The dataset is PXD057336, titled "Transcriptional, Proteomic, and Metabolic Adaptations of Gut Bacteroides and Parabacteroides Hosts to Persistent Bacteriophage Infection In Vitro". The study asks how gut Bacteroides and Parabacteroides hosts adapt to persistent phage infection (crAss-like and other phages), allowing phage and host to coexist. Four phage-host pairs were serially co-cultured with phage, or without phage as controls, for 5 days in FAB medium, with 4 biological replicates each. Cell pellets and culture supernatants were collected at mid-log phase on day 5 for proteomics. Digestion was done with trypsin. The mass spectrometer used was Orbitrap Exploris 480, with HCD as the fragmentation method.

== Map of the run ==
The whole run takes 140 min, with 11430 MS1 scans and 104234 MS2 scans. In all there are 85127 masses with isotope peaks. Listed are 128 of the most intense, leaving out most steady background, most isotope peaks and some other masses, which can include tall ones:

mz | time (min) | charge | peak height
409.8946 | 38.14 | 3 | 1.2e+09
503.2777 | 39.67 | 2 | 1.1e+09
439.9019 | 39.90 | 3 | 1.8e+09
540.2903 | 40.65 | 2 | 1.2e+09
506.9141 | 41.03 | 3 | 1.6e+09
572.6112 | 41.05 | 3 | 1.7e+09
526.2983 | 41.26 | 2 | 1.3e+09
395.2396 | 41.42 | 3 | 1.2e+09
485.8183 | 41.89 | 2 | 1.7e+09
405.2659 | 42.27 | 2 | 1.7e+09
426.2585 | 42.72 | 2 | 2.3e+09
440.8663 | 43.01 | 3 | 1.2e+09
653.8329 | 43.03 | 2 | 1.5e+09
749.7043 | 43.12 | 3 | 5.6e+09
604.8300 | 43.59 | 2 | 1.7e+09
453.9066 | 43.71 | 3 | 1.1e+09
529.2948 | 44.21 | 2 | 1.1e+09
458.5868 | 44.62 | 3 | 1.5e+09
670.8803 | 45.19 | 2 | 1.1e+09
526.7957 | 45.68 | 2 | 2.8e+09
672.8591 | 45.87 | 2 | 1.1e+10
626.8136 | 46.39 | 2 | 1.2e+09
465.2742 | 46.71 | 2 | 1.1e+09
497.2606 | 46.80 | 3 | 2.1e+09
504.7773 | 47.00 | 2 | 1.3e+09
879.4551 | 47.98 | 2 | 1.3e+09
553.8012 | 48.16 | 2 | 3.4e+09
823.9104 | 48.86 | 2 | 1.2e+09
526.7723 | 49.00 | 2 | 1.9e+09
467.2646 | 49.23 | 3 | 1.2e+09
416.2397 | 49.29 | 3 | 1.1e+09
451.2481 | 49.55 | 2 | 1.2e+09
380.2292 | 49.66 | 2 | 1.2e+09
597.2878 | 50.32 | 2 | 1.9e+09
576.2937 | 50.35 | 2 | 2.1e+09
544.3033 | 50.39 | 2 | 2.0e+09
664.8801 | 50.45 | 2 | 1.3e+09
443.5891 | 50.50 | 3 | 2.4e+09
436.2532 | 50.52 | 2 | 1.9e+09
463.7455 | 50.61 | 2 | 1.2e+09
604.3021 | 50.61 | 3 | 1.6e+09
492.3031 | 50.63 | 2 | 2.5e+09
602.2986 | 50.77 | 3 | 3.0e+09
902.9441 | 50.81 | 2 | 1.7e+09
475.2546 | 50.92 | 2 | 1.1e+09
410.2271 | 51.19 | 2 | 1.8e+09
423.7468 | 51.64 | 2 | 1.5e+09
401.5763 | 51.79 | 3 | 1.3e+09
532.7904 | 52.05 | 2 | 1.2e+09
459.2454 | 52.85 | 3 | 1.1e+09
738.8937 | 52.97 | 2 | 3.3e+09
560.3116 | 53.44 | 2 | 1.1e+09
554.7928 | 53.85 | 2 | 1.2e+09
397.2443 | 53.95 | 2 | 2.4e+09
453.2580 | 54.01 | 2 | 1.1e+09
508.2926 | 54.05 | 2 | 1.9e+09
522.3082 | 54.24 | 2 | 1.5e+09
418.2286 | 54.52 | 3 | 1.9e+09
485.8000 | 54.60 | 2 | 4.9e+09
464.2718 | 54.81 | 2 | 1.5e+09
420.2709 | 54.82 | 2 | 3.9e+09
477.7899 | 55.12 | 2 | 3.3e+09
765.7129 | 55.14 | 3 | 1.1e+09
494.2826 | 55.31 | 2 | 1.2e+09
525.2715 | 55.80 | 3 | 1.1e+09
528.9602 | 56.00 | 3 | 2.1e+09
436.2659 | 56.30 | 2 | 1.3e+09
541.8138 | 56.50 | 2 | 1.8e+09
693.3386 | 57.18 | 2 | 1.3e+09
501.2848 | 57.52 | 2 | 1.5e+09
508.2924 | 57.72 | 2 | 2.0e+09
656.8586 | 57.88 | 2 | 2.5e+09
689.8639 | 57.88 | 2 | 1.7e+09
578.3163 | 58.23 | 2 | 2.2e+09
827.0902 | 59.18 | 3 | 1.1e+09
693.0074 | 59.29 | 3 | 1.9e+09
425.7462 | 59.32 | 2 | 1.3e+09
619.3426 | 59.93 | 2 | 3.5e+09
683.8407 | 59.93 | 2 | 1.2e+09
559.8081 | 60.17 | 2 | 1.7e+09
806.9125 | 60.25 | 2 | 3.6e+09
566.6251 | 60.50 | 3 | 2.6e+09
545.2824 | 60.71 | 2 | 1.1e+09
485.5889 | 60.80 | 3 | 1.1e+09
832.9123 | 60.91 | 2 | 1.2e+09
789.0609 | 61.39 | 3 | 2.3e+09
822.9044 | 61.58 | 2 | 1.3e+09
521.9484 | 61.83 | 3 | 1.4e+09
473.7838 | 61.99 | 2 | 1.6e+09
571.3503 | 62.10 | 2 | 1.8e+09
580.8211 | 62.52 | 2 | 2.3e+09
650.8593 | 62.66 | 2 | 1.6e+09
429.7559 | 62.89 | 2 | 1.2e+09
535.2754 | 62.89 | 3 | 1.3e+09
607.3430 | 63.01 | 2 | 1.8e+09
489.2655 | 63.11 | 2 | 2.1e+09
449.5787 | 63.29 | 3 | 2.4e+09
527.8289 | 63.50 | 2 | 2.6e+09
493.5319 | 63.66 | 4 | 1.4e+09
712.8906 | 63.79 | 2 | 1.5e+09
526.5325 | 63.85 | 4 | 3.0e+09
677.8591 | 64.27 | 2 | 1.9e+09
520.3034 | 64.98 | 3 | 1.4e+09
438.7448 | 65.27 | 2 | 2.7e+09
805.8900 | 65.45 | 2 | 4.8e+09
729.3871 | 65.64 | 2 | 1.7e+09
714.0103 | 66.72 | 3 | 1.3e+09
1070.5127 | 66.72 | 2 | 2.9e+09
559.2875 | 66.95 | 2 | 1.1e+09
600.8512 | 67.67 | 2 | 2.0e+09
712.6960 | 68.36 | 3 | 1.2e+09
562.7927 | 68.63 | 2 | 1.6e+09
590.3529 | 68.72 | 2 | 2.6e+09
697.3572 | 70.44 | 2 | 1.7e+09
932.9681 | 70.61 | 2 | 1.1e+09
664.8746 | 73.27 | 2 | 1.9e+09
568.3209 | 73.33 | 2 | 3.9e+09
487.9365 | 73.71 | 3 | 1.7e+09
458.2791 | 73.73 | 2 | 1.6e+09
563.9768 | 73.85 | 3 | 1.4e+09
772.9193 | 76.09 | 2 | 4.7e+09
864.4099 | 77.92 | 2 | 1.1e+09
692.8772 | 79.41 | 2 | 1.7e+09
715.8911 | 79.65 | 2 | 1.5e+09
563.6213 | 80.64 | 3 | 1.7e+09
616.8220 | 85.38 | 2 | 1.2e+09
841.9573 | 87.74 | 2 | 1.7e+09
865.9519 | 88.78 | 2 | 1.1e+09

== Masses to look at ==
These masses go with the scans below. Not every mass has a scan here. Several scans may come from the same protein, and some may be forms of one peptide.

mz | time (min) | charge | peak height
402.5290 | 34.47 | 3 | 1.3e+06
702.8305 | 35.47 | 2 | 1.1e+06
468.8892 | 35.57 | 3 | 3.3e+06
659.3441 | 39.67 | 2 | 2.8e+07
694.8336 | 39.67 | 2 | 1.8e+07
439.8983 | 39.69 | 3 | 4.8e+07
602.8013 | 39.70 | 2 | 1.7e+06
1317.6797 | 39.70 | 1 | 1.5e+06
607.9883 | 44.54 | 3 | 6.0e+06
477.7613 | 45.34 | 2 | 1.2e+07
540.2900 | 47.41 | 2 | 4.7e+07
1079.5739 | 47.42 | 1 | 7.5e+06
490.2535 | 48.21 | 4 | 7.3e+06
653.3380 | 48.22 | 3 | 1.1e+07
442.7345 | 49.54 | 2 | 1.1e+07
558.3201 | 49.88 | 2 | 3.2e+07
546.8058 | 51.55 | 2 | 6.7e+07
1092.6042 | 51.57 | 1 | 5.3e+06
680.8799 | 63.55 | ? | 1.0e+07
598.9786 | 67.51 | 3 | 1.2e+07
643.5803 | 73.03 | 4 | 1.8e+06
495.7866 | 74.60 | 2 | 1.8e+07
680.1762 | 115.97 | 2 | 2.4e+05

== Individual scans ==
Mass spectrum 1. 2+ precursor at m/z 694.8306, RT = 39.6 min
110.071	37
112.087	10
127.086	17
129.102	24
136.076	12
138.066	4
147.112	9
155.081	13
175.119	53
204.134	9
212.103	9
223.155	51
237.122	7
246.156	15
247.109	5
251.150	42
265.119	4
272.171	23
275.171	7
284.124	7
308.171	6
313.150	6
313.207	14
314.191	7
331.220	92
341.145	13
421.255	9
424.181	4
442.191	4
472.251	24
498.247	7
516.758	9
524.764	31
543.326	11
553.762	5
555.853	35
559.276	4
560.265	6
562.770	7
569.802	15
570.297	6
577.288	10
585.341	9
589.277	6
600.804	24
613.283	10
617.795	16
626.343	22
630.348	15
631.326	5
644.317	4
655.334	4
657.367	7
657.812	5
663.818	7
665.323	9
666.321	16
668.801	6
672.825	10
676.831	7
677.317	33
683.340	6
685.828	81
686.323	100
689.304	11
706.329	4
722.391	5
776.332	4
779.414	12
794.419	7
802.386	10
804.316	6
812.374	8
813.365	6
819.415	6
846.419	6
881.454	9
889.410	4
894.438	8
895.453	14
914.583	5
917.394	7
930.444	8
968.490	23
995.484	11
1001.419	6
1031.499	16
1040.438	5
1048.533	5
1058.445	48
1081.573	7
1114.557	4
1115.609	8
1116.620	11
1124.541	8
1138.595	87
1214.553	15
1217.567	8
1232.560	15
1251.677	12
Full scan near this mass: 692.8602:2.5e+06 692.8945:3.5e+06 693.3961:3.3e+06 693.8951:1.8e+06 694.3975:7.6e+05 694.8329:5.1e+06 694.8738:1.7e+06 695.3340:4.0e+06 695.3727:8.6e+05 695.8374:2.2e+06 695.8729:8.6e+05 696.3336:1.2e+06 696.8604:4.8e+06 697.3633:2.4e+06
Explained peaks:
112.09,imm(R-NH3)
127.09,a2
155.08,b2
175.12,y1
212.10,b3
284.12,internal PGE
313.15,a4
313.21,y2-H2O
314.19,y2-NH3
331.22,y2
341.15,b4
424.18,b5-H2O
442.19,b5
524.76,y8++
559.28,y4-H2O
560.27,y4-NH3
577.29,y4
617.80,y10++
657.81,y11-NH3++
665.32,b7-H2O
666.32,y11++
683.34,b7
685.83,p-H2O++
686.32,p-NH3++
689.30,y5-NH3
706.33,y5
802.39,y6-NH3
812.37,b8
819.42,y6
930.44,y7-NH3
1031.50,y8-NH3
1040.44,b10-H2O
1058.45,b10
1214.55,b11
1217.57,y10-NH3
Peptide matches: {"GPGETQLEMDRR": 0.99}

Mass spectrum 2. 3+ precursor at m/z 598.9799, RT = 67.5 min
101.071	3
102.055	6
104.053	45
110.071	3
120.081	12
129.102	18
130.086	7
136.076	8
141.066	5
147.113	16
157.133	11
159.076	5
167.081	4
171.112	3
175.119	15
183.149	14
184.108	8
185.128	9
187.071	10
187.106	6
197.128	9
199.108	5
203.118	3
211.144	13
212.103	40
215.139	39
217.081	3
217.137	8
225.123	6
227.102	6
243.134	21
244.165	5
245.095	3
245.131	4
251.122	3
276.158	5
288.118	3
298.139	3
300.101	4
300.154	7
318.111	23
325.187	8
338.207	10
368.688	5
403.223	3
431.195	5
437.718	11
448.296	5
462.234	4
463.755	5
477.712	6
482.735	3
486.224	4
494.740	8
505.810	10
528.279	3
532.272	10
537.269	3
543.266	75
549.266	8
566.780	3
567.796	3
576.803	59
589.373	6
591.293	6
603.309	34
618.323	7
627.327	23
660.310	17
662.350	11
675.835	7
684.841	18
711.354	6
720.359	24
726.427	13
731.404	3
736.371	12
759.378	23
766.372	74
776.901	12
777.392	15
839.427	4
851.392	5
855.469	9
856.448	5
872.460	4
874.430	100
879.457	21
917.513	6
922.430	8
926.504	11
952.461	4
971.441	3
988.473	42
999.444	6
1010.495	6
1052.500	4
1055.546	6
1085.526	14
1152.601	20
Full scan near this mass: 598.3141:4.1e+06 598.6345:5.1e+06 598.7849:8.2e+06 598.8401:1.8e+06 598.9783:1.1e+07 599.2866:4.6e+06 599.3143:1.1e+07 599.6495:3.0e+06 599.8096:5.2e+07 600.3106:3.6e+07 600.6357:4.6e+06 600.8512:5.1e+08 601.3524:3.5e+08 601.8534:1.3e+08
Explained peaks:
102.06,a1
110.07,imm(H)
175.12,y1
215.14,a2
225.12,b2-H2O
243.13,b2
288.12,internal ADT
298.14,internal PEA
300.15,internal LAD
338.21,b3-H2O
463.76,y8++
528.28,y9++
567.80,y10-H2O++
576.80,y10++
618.32,y11-H2O++
627.33,y11++
675.84,y12-H2O++
684.84,y12++
711.35,y13-H2O++
720.36,y13++
726.43,y6
776.90,y14++
855.47,y7
926.50,y8
1055.55,y9
1152.60,y10
Peptide matches: {"ELLADTPEAEHSLLTR": 0.99}
Further peaks fit a co-eluting peptide: LPNPDLSWEK [z=2] - y1 147.11, b2 211.14, y2 276.16, b3 325.19, y3 462.23, b5 537.27, y4 549.27, y5 662.35, y7 874.43, y8 988.47, b9 1052.50, y9 1085.53

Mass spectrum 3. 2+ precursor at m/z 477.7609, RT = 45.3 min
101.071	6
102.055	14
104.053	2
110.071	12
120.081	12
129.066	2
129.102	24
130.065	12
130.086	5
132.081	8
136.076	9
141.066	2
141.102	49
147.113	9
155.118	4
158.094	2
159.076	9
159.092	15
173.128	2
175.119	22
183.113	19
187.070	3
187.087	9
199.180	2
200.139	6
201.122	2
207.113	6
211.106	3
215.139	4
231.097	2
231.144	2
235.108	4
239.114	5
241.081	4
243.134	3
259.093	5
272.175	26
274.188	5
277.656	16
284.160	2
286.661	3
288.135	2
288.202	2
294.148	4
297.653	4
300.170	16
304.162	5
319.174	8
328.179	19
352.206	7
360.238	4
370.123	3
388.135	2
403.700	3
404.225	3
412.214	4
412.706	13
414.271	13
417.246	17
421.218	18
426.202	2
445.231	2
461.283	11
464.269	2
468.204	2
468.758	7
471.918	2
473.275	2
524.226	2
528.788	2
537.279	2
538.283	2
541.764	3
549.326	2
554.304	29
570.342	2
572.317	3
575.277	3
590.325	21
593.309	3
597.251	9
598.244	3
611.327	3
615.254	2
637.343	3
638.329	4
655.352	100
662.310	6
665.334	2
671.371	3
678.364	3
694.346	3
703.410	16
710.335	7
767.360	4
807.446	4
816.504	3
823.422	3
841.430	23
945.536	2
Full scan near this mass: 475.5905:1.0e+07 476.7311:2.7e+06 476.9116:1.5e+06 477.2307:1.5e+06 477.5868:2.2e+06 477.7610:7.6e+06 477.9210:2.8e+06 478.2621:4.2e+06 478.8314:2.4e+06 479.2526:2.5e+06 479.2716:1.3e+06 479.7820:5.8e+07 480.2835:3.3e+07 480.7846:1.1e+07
Explained peaks:
102.06,imm(E)
110.07,imm(H)
158.09,y1-NH3
159.09,imm(W)
175.12,y1
215.14,internal LE-CO
239.11,internal TH
243.13,internal LE
272.18,a2
277.66,y4++
288.14,internal WT
300.17,b2
304.16,y2
319.17,y5-H2O++
328.18,y5++
412.21,y6-H2O++
412.71,y6-NH3++
417.25,y3
421.22,y6++
468.76,p-H2O++
537.28,y4-NH3
554.30,y4
637.34,y5-H2O
638.33,y5-NH3
655.35,y5
823.42,y6-H2O
841.43,y6
Peptide matches: {"LWTHLER": 0.99}
Further peaks fit a co-eluting peptide: QVEEEIIETGKR [z=3] - y4 461.28, y5 590.33, y6 703.41, y8 945.54

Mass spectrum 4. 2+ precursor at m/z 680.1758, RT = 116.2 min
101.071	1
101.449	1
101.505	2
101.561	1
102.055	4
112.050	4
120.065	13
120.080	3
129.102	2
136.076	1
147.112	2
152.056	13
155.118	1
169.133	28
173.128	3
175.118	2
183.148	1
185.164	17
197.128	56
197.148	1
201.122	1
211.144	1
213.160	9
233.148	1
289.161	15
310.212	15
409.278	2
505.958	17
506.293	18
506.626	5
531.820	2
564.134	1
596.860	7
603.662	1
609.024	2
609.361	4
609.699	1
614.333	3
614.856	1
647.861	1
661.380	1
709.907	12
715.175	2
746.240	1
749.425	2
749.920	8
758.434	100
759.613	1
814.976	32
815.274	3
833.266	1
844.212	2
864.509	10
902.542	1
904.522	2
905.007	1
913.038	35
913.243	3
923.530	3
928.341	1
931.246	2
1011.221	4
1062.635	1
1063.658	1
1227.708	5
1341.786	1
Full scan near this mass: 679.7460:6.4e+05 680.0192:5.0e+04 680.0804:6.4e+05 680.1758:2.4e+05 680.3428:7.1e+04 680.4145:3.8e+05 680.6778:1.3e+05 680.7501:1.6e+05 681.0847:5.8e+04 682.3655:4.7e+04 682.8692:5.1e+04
Explained peaks: none made
Peptide matches: unknown

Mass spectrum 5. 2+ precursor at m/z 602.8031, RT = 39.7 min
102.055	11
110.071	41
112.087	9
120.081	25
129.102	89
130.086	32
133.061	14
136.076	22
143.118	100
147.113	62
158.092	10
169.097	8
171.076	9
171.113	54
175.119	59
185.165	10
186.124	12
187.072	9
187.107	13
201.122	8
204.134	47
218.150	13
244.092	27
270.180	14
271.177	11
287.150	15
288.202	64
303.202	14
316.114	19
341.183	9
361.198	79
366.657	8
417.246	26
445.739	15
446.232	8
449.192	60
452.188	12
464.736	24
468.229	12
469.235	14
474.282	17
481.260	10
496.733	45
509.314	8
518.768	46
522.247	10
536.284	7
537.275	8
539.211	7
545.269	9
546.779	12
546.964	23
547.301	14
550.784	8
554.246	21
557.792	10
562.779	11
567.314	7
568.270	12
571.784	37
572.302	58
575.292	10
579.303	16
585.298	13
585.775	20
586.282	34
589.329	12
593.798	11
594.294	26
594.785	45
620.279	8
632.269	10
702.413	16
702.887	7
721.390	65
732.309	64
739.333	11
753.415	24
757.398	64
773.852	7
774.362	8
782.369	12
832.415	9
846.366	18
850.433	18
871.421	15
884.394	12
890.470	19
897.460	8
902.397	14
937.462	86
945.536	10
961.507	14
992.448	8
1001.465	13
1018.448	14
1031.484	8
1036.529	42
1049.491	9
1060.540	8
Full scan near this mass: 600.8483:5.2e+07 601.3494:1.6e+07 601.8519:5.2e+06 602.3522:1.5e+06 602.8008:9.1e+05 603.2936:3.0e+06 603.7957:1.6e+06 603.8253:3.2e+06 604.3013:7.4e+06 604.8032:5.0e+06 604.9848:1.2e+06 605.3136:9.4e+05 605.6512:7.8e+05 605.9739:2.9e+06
Explained peaks:
110.07,imm(H)
129.10,y1-H2O
130.09,y1-NH3
136.08,imm(Y)
147.11,y1
186.12,y2-H2O
187.11,y2-NH3
204.13,y2
244.09,b2
303.20,y3
445.74,y8++
452.19,b4
481.26,y9++
536.28,y10-H2O++
567.31,y5
593.80,p-H2O++
620.28,b6-H2O
739.33,b7
753.42,y7
884.39,b8-H2O
890.47,y8
902.40,b8
961.51,y9
1001.47,b9
Peptide matches: {"DQAHSVTYVGK": 0.99}

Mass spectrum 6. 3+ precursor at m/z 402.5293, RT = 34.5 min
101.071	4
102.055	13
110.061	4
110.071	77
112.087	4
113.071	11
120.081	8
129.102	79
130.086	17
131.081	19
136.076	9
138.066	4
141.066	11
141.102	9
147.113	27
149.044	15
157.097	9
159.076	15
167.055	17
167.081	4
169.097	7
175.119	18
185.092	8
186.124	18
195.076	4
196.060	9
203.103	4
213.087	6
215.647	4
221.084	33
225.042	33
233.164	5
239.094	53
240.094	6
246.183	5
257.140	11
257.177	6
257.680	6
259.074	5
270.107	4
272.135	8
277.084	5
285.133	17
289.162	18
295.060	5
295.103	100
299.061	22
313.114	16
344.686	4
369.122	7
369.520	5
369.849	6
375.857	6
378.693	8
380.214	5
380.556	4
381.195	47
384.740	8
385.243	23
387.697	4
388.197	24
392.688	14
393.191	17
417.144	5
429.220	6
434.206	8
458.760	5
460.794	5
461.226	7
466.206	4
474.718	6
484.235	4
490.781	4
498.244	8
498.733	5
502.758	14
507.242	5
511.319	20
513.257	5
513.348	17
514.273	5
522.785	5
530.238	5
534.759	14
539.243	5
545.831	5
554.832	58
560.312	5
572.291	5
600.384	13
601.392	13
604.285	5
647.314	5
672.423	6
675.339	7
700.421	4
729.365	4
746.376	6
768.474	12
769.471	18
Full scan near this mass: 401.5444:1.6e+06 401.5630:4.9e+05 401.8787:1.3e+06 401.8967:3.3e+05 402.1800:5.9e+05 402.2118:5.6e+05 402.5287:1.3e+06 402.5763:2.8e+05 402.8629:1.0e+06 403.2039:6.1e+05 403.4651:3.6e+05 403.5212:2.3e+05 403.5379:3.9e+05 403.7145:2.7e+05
Explained peaks:
101.07,imm(Q)
110.07,imm(H)
112.09,imm(R-NH3)
120.08,imm(F)
129.10,y1-H2O
130.09,y1-NH3
147.11,y1
257.14,a2
285.13,b2
380.21,b3-H2O
381.20,p-CH4SO+++
392.69,b6++
461.23,y7++
466.21,b7++
502.76,y8-CH4SO++
530.24,b8++
534.76,y8++
Peptide matches: {"HFIDRDM[+15.9949]QK": 0.99}

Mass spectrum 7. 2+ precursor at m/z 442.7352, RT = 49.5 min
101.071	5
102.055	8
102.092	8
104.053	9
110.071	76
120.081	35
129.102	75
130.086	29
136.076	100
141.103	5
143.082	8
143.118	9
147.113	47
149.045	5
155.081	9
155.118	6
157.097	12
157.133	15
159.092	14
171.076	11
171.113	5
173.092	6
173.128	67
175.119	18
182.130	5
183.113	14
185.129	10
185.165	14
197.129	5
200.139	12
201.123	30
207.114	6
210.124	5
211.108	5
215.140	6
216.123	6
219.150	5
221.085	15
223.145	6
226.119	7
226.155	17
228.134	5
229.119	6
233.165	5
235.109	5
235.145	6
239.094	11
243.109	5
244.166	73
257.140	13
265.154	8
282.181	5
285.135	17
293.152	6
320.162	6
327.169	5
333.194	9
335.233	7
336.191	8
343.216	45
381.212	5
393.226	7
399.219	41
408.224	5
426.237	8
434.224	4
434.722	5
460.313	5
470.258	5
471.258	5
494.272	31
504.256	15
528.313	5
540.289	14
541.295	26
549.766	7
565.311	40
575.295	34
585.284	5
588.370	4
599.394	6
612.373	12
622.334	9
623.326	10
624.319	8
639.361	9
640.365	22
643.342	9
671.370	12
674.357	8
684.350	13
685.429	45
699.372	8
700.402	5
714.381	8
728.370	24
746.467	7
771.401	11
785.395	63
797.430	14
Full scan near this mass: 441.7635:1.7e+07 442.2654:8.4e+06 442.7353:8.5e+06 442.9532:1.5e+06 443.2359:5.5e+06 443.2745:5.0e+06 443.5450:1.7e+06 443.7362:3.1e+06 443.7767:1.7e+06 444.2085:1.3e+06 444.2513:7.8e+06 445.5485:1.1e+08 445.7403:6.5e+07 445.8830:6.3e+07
Explained peaks:
120.08,imm(F)
129.10,a2
136.08,imm(Y)
157.10,b2
175.12,y1
320.16,b3
393.23,y3
434.22,p-NH3++
434.72,p-NH3++ isotope
494.27,y4
565.31,y5
728.37,y6
785.40,y7
Peptide matches: {"VGYATAFR": 0.99}
Further peaks fit a co-eluting peptide: SLPQTVIK [z=2] - y1 147.11, b2 201.12, b4 426.24, y4 460.31, y5 588.37, y6 685.43

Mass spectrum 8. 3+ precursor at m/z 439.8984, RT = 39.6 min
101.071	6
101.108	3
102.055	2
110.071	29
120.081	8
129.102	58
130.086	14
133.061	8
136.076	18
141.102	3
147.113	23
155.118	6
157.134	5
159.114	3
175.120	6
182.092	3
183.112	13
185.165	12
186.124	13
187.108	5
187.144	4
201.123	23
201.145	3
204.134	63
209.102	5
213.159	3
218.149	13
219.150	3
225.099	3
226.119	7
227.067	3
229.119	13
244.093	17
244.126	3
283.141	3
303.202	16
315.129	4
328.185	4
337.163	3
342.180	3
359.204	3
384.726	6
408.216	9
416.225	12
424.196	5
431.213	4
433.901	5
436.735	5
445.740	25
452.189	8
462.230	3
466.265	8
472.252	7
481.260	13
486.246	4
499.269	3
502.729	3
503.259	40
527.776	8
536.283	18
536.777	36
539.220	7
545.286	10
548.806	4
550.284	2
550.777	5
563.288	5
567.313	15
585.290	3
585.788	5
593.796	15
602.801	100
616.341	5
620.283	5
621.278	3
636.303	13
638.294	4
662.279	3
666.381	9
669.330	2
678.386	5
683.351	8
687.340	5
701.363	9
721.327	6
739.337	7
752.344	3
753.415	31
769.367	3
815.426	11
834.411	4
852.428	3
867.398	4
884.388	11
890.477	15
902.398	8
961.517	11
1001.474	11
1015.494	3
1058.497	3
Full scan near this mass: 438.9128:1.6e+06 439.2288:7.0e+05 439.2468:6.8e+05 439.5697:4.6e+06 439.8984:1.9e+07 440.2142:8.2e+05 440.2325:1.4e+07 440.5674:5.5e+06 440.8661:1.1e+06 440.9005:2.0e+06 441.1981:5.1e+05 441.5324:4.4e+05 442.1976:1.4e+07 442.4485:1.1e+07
Compared with scan 5, the neutral mass is about 113.08 Da heavier. The two peak together, so the shorter may have broken off the longer in the ion source. The peaks in common include scan 5's y2, y3, y5, y7, y8, y8++, y9 and y9++. Shifted by that mass: that scan's b7 to 852.43 (b8 here), b8 to 1015.49 (b9 here).
Explained peaks:
101.07,imm(Q)
101.11,imm(K)
110.07,imm(H)
129.10,y1-H2O
130.09,y1-NH3
136.08,imm(Y)
147.11,y1
186.12,y2-H2O
187.11,y2-NH3
201.12,a2
204.13,y2
209.10,internal AH
225.10,internal HS
229.12,b2
244.09,internal DQ
283.14,b5++
303.20,y3
315.13,internal DQA
337.16,internal QAH
424.20,internal QAHS
436.74,y8-H2O++
445.74,y8++
452.19,internal DQAH
466.27,y4
472.25,y9-H2O++
481.26,y9++
536.28,y10-H2O++
536.78,y10-NH3++
545.29,y10++
550.28,y5-NH3
567.31,y5
593.80,y11-H2O++
602.80,y11++
666.38,y6
753.42,y7
834.41,b8-H2O
852.43,b8
890.48,y8
961.52,y9
1015.49,b9
Peptide matches: {"LDQAHSVTYVGK": 0.99}
Further peaks fit a co-eluting peptide: KM[+15.9949]GVAPTISGPSR [z=3] - y1 175.12, y3 359.20, y4 416.23, y5 503.26, y6 616.34, b7 701.36

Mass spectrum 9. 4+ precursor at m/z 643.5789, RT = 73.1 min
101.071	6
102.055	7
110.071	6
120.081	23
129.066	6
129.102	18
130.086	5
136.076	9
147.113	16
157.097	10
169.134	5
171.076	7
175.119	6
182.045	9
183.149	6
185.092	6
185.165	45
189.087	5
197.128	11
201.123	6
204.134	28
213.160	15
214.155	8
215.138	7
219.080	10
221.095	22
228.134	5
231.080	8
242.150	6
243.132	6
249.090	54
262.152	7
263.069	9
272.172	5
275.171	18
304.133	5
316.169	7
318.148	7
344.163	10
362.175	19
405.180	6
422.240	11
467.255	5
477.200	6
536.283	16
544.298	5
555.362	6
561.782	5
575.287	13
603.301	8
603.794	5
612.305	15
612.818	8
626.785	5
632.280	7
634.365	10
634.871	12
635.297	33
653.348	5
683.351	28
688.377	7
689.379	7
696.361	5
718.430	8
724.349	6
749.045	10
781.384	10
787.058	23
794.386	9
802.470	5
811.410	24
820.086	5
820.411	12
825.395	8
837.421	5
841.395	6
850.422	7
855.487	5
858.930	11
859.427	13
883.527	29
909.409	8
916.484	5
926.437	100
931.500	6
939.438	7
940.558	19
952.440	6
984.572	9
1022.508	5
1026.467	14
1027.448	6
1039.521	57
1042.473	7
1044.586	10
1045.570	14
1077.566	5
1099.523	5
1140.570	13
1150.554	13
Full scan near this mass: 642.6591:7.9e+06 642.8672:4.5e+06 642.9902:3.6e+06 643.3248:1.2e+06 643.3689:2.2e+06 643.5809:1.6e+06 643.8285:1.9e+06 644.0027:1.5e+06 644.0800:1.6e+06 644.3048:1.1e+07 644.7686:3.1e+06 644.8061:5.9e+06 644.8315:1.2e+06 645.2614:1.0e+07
Explained peaks:
101.07,imm(Q)
102.06,imm(E)
110.07,imm(H)
120.08,imm(F)
136.08,imm(Y)
175.12,y1
185.17,a2
213.16,b2
272.17,y2
555.36,y5
696.36,y12++
718.43,y6
787.06,y20+++
820.09,y21+++
855.49,y7
858.93,b15++
859.43,b15++ isotope
1150.55,b20++
Peptide matches: {"LVDLRDPQNESSNTFHYALVPR": 0.90}
Further peaks fit a co-eluting peptide: M[+15.9949]TIDQFNFAGK [z=2] - y1 147.11, y2 204.13, b2 249.09, y3 275.17, b3 362.18, y4 422.24, b4 477.20, y5 536.28, y6 683.35, y7 811.41, y8 926.44, y9 1039.52, y10 1140.57

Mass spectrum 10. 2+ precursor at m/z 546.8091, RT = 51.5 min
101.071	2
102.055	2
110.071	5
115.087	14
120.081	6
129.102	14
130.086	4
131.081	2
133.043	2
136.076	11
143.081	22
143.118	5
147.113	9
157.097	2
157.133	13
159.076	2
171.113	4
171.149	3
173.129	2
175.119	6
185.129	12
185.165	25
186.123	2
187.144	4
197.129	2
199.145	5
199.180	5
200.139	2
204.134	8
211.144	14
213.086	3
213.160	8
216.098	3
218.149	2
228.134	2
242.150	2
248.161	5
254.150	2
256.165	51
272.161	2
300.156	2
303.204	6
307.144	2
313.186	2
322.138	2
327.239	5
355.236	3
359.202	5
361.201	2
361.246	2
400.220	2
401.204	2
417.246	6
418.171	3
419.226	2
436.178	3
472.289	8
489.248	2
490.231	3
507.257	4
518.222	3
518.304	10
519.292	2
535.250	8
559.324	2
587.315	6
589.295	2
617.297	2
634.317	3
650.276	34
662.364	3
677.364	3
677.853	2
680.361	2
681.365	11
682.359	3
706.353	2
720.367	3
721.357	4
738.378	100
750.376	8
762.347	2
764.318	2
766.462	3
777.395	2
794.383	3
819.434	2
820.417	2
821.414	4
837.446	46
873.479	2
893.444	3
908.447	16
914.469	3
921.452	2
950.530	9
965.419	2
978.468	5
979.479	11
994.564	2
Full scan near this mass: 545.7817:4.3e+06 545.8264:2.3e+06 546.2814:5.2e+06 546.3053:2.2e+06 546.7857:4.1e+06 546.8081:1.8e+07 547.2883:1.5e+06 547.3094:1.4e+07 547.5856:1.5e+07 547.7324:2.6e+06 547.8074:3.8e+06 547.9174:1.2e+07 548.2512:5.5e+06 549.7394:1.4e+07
Explained peaks:
115.09,a2
129.10,y1-H2O
130.09,y1-NH3
136.08,imm(Y)
143.08,b2
147.11,y1
157.10,internal VG
185.17,internal LV-CO
186.12,y2-H2O
204.13,y2
213.16,internal LV
216.10,internal TN
256.17,b3
303.20,y3
322.14,internal GYT
327.24,a4
355.24,b4
400.22,y4-NH3
417.25,y4
419.23,y8++
720.37,y7-H2O
721.36,y7-NH3
738.38,y7
819.43,y8-H2O
820.42,y8-NH3
837.45,y8
950.53,y9
Peptide matches: {"AALVGYTNVGK": 0.90}
Further peaks fit a co-eluting peptide: IASAYDIPSR [z=2] - y1 175.12, b2 185.13, b3 272.16, y3 359.20, y4 472.29, y5 587.32, y6 750.38, y7 821.41, y8 908.45, y9 979.48

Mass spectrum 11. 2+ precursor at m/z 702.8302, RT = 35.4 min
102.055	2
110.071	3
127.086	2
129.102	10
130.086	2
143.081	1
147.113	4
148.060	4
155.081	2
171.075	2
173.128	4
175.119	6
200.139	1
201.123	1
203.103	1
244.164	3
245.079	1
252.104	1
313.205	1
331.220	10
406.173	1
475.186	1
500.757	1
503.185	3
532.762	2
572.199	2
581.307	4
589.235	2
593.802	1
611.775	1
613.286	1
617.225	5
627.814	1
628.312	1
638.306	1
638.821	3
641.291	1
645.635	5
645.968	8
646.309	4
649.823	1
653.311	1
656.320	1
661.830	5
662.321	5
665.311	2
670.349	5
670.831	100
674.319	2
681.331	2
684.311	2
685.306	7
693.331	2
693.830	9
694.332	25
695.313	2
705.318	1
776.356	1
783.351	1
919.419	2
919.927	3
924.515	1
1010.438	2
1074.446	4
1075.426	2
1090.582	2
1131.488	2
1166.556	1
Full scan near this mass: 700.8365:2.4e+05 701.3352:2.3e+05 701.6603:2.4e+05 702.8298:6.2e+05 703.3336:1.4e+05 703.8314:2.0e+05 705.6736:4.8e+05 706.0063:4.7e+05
Compared with scan 1, this peptide measures about 16.00 Da heavier. Recurring here: that scan's b2, y1 and y2. Moved by the same mass, divided by the ion's charge: scan 1's b10 to 1074.45, y8++ to 532.76, y11++ to 674.32.
Explained peaks:
102.06,imm(E)
127.09,a2
155.08,b2
175.12,y1
331.22,y2
532.76,y8++
665.31,y11-H2O++
670.83,p-CH4SO++
674.32,y11++
693.83,p-H2O++
1010.44,b10-CH4SO
1074.45,b10
Peptide matches: {"GPGETQLEM[+15.9949]DRR": 0.90}

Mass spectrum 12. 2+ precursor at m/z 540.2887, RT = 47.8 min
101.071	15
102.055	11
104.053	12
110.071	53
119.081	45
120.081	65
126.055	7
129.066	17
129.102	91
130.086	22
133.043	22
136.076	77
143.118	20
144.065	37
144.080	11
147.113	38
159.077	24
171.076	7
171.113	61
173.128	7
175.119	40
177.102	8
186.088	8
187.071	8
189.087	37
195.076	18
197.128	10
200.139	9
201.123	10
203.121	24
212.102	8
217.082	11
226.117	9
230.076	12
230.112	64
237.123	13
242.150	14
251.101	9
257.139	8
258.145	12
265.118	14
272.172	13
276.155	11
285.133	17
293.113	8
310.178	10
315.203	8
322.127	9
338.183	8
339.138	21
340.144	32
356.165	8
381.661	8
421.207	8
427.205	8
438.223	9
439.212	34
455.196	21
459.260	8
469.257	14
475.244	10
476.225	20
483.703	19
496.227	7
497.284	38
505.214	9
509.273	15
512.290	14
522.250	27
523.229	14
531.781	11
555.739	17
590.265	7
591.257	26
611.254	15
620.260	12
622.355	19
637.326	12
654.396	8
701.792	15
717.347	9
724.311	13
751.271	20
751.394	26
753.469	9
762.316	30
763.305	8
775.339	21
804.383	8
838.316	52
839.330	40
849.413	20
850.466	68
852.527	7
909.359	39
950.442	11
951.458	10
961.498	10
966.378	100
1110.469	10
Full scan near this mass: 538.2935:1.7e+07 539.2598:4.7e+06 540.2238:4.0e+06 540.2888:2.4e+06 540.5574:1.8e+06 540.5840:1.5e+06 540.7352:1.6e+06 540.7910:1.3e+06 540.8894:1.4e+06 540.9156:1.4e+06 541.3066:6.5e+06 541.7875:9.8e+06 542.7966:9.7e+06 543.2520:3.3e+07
Explained peaks:
101.07,imm(Q)
102.06,imm(E)
129.10,y1-H2O
130.09,y1-NH3
136.08,imm(Y)
147.11,y1
212.10,b2-H2O
230.11,b2
310.18,y2
421.21,y3-NH3
509.27,y4
531.78,p-NH3++
622.36,y5
751.39,y6
850.47,y7
961.50,y8-NH3
Peptide matches: {"TQVELAQYK": 0.99}
Further peaks fit a co-eluting peptide: LGASC[+57.0215]DWDR [z=2] - b2 171.11, y1 175.12, b3 242.15, y3 476.23, y6 838.32, y8 966.38

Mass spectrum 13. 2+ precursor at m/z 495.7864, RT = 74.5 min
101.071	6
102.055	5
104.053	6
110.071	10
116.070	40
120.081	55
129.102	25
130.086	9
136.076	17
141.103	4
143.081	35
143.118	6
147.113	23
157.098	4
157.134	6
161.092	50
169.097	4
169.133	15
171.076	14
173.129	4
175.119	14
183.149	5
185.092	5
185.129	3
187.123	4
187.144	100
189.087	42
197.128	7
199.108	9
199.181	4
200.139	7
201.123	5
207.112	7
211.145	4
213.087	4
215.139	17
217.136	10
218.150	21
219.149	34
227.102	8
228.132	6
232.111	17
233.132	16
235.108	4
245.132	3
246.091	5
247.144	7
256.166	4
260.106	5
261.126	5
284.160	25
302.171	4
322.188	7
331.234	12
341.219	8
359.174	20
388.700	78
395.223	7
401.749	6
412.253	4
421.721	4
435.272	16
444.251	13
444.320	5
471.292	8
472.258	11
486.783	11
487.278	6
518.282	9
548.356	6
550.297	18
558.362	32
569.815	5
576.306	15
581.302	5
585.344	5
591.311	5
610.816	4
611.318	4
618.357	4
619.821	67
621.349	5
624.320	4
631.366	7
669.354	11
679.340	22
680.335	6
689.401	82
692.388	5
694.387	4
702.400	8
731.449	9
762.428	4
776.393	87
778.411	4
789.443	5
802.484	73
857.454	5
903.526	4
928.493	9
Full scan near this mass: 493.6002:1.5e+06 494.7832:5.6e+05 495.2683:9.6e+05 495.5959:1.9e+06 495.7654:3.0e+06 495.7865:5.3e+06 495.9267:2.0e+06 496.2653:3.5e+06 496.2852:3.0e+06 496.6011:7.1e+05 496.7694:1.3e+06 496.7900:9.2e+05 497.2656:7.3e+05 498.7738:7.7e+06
Explained peaks:
104.05,imm(M)
129.10,y1-H2O
130.09,y1-NH3
147.11,y1
161.09,a2
171.08,b2-H2O
189.09,b2
200.14,y2-H2O
201.12,y2-NH3
218.15,y2
284.16,b3-H2O
302.17,b3
331.23,y3
341.22,internal NLL
359.17,internal LMN
401.75,y7++
412.25,internal NLLA
444.32,y4
472.26,internal LMNL
486.78,p-H2O++
558.36,y5
689.40,y6
802.48,y7
903.53,y8
Peptide matches: {"STLMNLLAK": 0.75, "STIMNLLAK": 0.25}
Further peaks fit a co-eluting peptide: TIPEDLFR [z=2] - y1 175.12, b2 215.14, y2 322.19, y3 435.27, y4 550.30, y5 679.34, y6 776.39

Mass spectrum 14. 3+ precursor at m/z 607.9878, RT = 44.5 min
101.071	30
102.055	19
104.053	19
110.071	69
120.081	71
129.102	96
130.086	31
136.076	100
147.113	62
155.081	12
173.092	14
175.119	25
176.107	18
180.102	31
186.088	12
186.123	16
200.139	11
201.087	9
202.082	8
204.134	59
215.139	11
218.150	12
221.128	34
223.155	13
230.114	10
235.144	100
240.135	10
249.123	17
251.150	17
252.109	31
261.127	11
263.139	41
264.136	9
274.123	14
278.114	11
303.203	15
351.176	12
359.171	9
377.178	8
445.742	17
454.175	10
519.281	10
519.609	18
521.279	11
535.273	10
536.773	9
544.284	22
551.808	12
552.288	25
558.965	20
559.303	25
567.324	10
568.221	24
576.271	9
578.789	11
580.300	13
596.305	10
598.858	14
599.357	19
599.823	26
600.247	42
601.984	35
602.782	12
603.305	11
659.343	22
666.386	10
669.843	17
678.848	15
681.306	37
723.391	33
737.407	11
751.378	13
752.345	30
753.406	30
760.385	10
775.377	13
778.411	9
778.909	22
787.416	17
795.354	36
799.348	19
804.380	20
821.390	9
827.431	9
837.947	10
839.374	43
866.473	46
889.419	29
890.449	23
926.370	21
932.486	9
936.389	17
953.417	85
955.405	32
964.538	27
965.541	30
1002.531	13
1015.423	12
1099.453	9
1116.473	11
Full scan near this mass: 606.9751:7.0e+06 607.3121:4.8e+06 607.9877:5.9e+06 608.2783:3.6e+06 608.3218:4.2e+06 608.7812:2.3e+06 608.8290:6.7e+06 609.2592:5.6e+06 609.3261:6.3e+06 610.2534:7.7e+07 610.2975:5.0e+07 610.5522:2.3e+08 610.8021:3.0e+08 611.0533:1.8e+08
Against scan 8, the neutral mass is about 504.27 Da heavier. The peaks in common include scan 8's y1, y2, y3, y5, y6, y7 and y8++. Shifted by that mass, divided by the ion's charge: that scan's b5++ to 535.27 (b9++ here).
Explained peaks:
101.07,imm(Q)
110.07,imm(H)
120.08,imm(F)
129.10,y1-H2O
130.09,y1-NH3
136.08,imm(Y)
147.11,y1
186.12,y2-H2O
204.13,y2
221.13,a2
249.12,b2
303.20,y3
359.17,b3-H2O
377.18,b3
445.74,y8++
535.27,b9++
536.77,y10-NH3++
558.97,y15+++
559.30,y15+++ isotope
567.32,y5
578.79,b10++
601.98,p-H2O+++
659.34,y12++
666.39,y6
669.84,b12-H2O++
678.85,b12++
723.39,y13++
751.38,b13-H2O++
753.41,y7
760.39,b13++
778.41,y14-H2O++
778.91,y14-NH3++
787.42,y14++
837.95,y15++
932.49,b8
Peptide matches: {"FTQKLDQAHSVTYVGK": 0.99}
Further peaks fit a co-eluting peptide: VYNSALNM[+15.9949]C[+57.0215]K [z=2] - b2 263.14, y4 568.22, y5 681.31, y6 752.35, y7 839.37, y8 953.42

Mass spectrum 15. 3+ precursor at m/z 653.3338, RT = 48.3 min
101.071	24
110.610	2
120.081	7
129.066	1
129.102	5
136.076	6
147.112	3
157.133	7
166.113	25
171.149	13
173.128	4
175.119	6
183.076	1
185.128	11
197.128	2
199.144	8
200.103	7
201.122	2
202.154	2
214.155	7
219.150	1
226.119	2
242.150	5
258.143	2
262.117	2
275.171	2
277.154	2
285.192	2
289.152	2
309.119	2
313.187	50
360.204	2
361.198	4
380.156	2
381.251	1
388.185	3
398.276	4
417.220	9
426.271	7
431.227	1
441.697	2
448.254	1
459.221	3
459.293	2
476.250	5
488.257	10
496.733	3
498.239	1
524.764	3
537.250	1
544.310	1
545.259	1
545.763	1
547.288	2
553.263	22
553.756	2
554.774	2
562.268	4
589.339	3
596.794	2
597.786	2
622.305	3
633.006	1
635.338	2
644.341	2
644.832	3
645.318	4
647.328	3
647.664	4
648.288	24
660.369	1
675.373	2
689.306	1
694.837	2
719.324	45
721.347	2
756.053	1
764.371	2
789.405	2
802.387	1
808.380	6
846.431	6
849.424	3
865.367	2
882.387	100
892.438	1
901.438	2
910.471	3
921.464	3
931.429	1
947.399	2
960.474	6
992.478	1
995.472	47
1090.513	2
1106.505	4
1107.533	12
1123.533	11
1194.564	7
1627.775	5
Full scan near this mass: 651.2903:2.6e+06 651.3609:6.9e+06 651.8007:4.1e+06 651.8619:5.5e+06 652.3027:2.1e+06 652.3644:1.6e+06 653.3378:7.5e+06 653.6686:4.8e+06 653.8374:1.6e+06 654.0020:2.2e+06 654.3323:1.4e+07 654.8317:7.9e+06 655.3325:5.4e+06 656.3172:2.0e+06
Against scan 1, this peptide measures about 569.33 Da heavier. Shared peaks include that scan's y1 and y8++. Moved by the same mass: that scan's b4 to 910.47 (b10 here), b10 to 1627.78 (b16 here).
Explained peaks:
101.07,imm(Q)
166.11,y2++
175.12,y1
226.12,b3-H2O
277.15,b6-NH3++
289.15,y4++
524.76,y8++
647.33,p-H2O+++
647.66,p-NH3+++
689.31,y5-NH3
694.84,y12++
764.37,y13-NH3++
802.39,y6-NH3
849.42,y15-NH3++
892.44,b17++
910.47,b10
1627.78,b16
Peptide matches: {"GSVGLRGPGETQLEMDRR": 0.90}
Further peaks fit a co-eluting peptide: IAQIYAC[+57.0215]AGANR [z=2] - b2 185.13, b3 313.19, y4 417.22, b4 426.27, y5 488.26, b5 589.34, y6 648.29, b6 660.37, y7 719.32, y8 882.39, y9 995.47, y10 1123.53, y11 1194.56

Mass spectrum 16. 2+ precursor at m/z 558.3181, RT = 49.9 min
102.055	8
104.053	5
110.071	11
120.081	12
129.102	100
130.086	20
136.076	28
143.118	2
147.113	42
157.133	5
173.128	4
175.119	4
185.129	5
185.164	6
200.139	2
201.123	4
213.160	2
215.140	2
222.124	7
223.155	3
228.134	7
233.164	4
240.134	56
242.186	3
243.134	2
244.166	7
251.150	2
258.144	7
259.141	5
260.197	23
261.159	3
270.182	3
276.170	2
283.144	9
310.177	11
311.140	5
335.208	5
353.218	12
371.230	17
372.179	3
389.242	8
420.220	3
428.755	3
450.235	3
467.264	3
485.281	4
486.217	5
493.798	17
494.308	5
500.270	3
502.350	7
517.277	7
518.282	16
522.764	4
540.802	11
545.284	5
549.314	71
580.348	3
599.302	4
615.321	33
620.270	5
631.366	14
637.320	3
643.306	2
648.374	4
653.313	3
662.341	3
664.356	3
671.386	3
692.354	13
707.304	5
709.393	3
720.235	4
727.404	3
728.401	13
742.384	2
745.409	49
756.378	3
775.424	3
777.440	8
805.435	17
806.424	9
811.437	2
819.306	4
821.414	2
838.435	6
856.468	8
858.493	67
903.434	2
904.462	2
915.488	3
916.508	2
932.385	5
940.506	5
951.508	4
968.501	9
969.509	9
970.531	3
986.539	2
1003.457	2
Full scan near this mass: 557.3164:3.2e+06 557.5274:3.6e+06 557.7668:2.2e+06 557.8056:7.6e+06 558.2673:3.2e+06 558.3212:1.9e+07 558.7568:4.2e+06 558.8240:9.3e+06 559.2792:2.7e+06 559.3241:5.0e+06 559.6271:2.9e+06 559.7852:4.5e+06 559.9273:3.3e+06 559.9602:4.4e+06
Explained peaks:
102.06,a1
129.10,y1-H2O
130.09,y1-NH3
147.11,y1
200.14,internal IN-CO
215.14,internal LE-CO
228.13,internal IN
240.13,b2-H2O
242.19,y2-H2O
243.13,internal LE
258.14,b2
260.20,y2
353.22,b3-H2O
371.23,b3
372.18,internal LEE
389.24,y3
467.26,b4-H2O
486.22,internal NLEE
493.80,y8++
500.27,y4-H2O
518.28,y4
549.31,p-H2O++
580.35,b5-H2O
631.37,y5
709.39,b6-H2O
727.40,b6
745.41,y6
838.44,b7-H2O
858.49,y7
951.51,b8-H2O
Peptide matches: {"EKINLEELK": 0.95}
Further peaks fit a co-eluting peptide: RPYQFLYK [z=2] - y2 310.18, b4 545.28, b5 692.35, b6 805.44, b7 968.50

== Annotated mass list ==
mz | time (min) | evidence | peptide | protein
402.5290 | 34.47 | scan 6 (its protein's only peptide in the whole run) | HFIDRDM[+15.9949]QK | mtnN (rests on one peptide)
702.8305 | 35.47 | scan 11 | GPGETQLEM[+15.9949]DRR | hflX
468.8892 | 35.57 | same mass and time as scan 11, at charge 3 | GPGETQLEM[+15.9949]DRR | hflX
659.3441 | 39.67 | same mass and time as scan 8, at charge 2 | LDQAHSVTYVGK | hflX
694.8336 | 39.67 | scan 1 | GPGETQLEMDRR | hflX
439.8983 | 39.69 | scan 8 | LDQAHSVTYVGK | hflX
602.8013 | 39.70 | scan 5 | DQAHSVTYVGK | hflX
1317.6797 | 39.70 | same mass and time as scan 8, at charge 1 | LDQAHSVTYVGK | hflX
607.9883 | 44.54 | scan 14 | FTQKLDQAHSVTYVGK | hflX
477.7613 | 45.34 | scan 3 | LWTHLER | hflX
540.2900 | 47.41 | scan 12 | TQVELAQYK | hflX
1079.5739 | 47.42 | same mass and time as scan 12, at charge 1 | TQVELAQYK | hflX
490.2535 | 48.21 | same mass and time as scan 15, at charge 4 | GSVGLRGPGETQLEMDRR | hflX
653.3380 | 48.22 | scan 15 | GSVGLRGPGETQLEMDRR | hflX
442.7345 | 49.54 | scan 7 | VGYATAFR | N-acetyltransferase domain-containing protein (A0A6N2X6I8)
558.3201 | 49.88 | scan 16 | EKINLEELK | hflX
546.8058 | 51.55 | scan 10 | AALVGYTNVGK | hflX
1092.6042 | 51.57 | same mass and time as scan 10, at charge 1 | AALVGYTNVGK | hflX
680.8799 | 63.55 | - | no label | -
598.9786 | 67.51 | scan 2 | ELLADTPEAEHSLLTR | N-acetyltransferase domain-containing protein (A0A6N2X6I8)
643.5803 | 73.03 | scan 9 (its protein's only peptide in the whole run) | LVDLRDPQNESSNTFHYALVPR | Iron ABC transporter substrate-binding protein (A0A415AQF1) (rests on one peptide)
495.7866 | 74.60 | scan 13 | STLMNLLAK (I or L uncertain) | hflX
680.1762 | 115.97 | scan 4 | no label | -

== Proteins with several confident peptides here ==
- Scans 1, 3, 5, 8, 10, 11, 12, 13, 14, 15 and 16: 10 peptides of GTPase HflX (hflX, A0A139LQQ1, Bacteroides intestinalis). These scans cover residues 51-66, 133-141, 150-156, 168-185, 218-237 and 381-389 of its 419 residues.
- Scans 2 and 7: 2 peptides of N-acetyltransferase domain-containing protein (BILFYP9_04266, A0A6N2X6I8, Bacteroides intestinalis). These scans cover residues 115-122 and 224-239 of its 347 residues.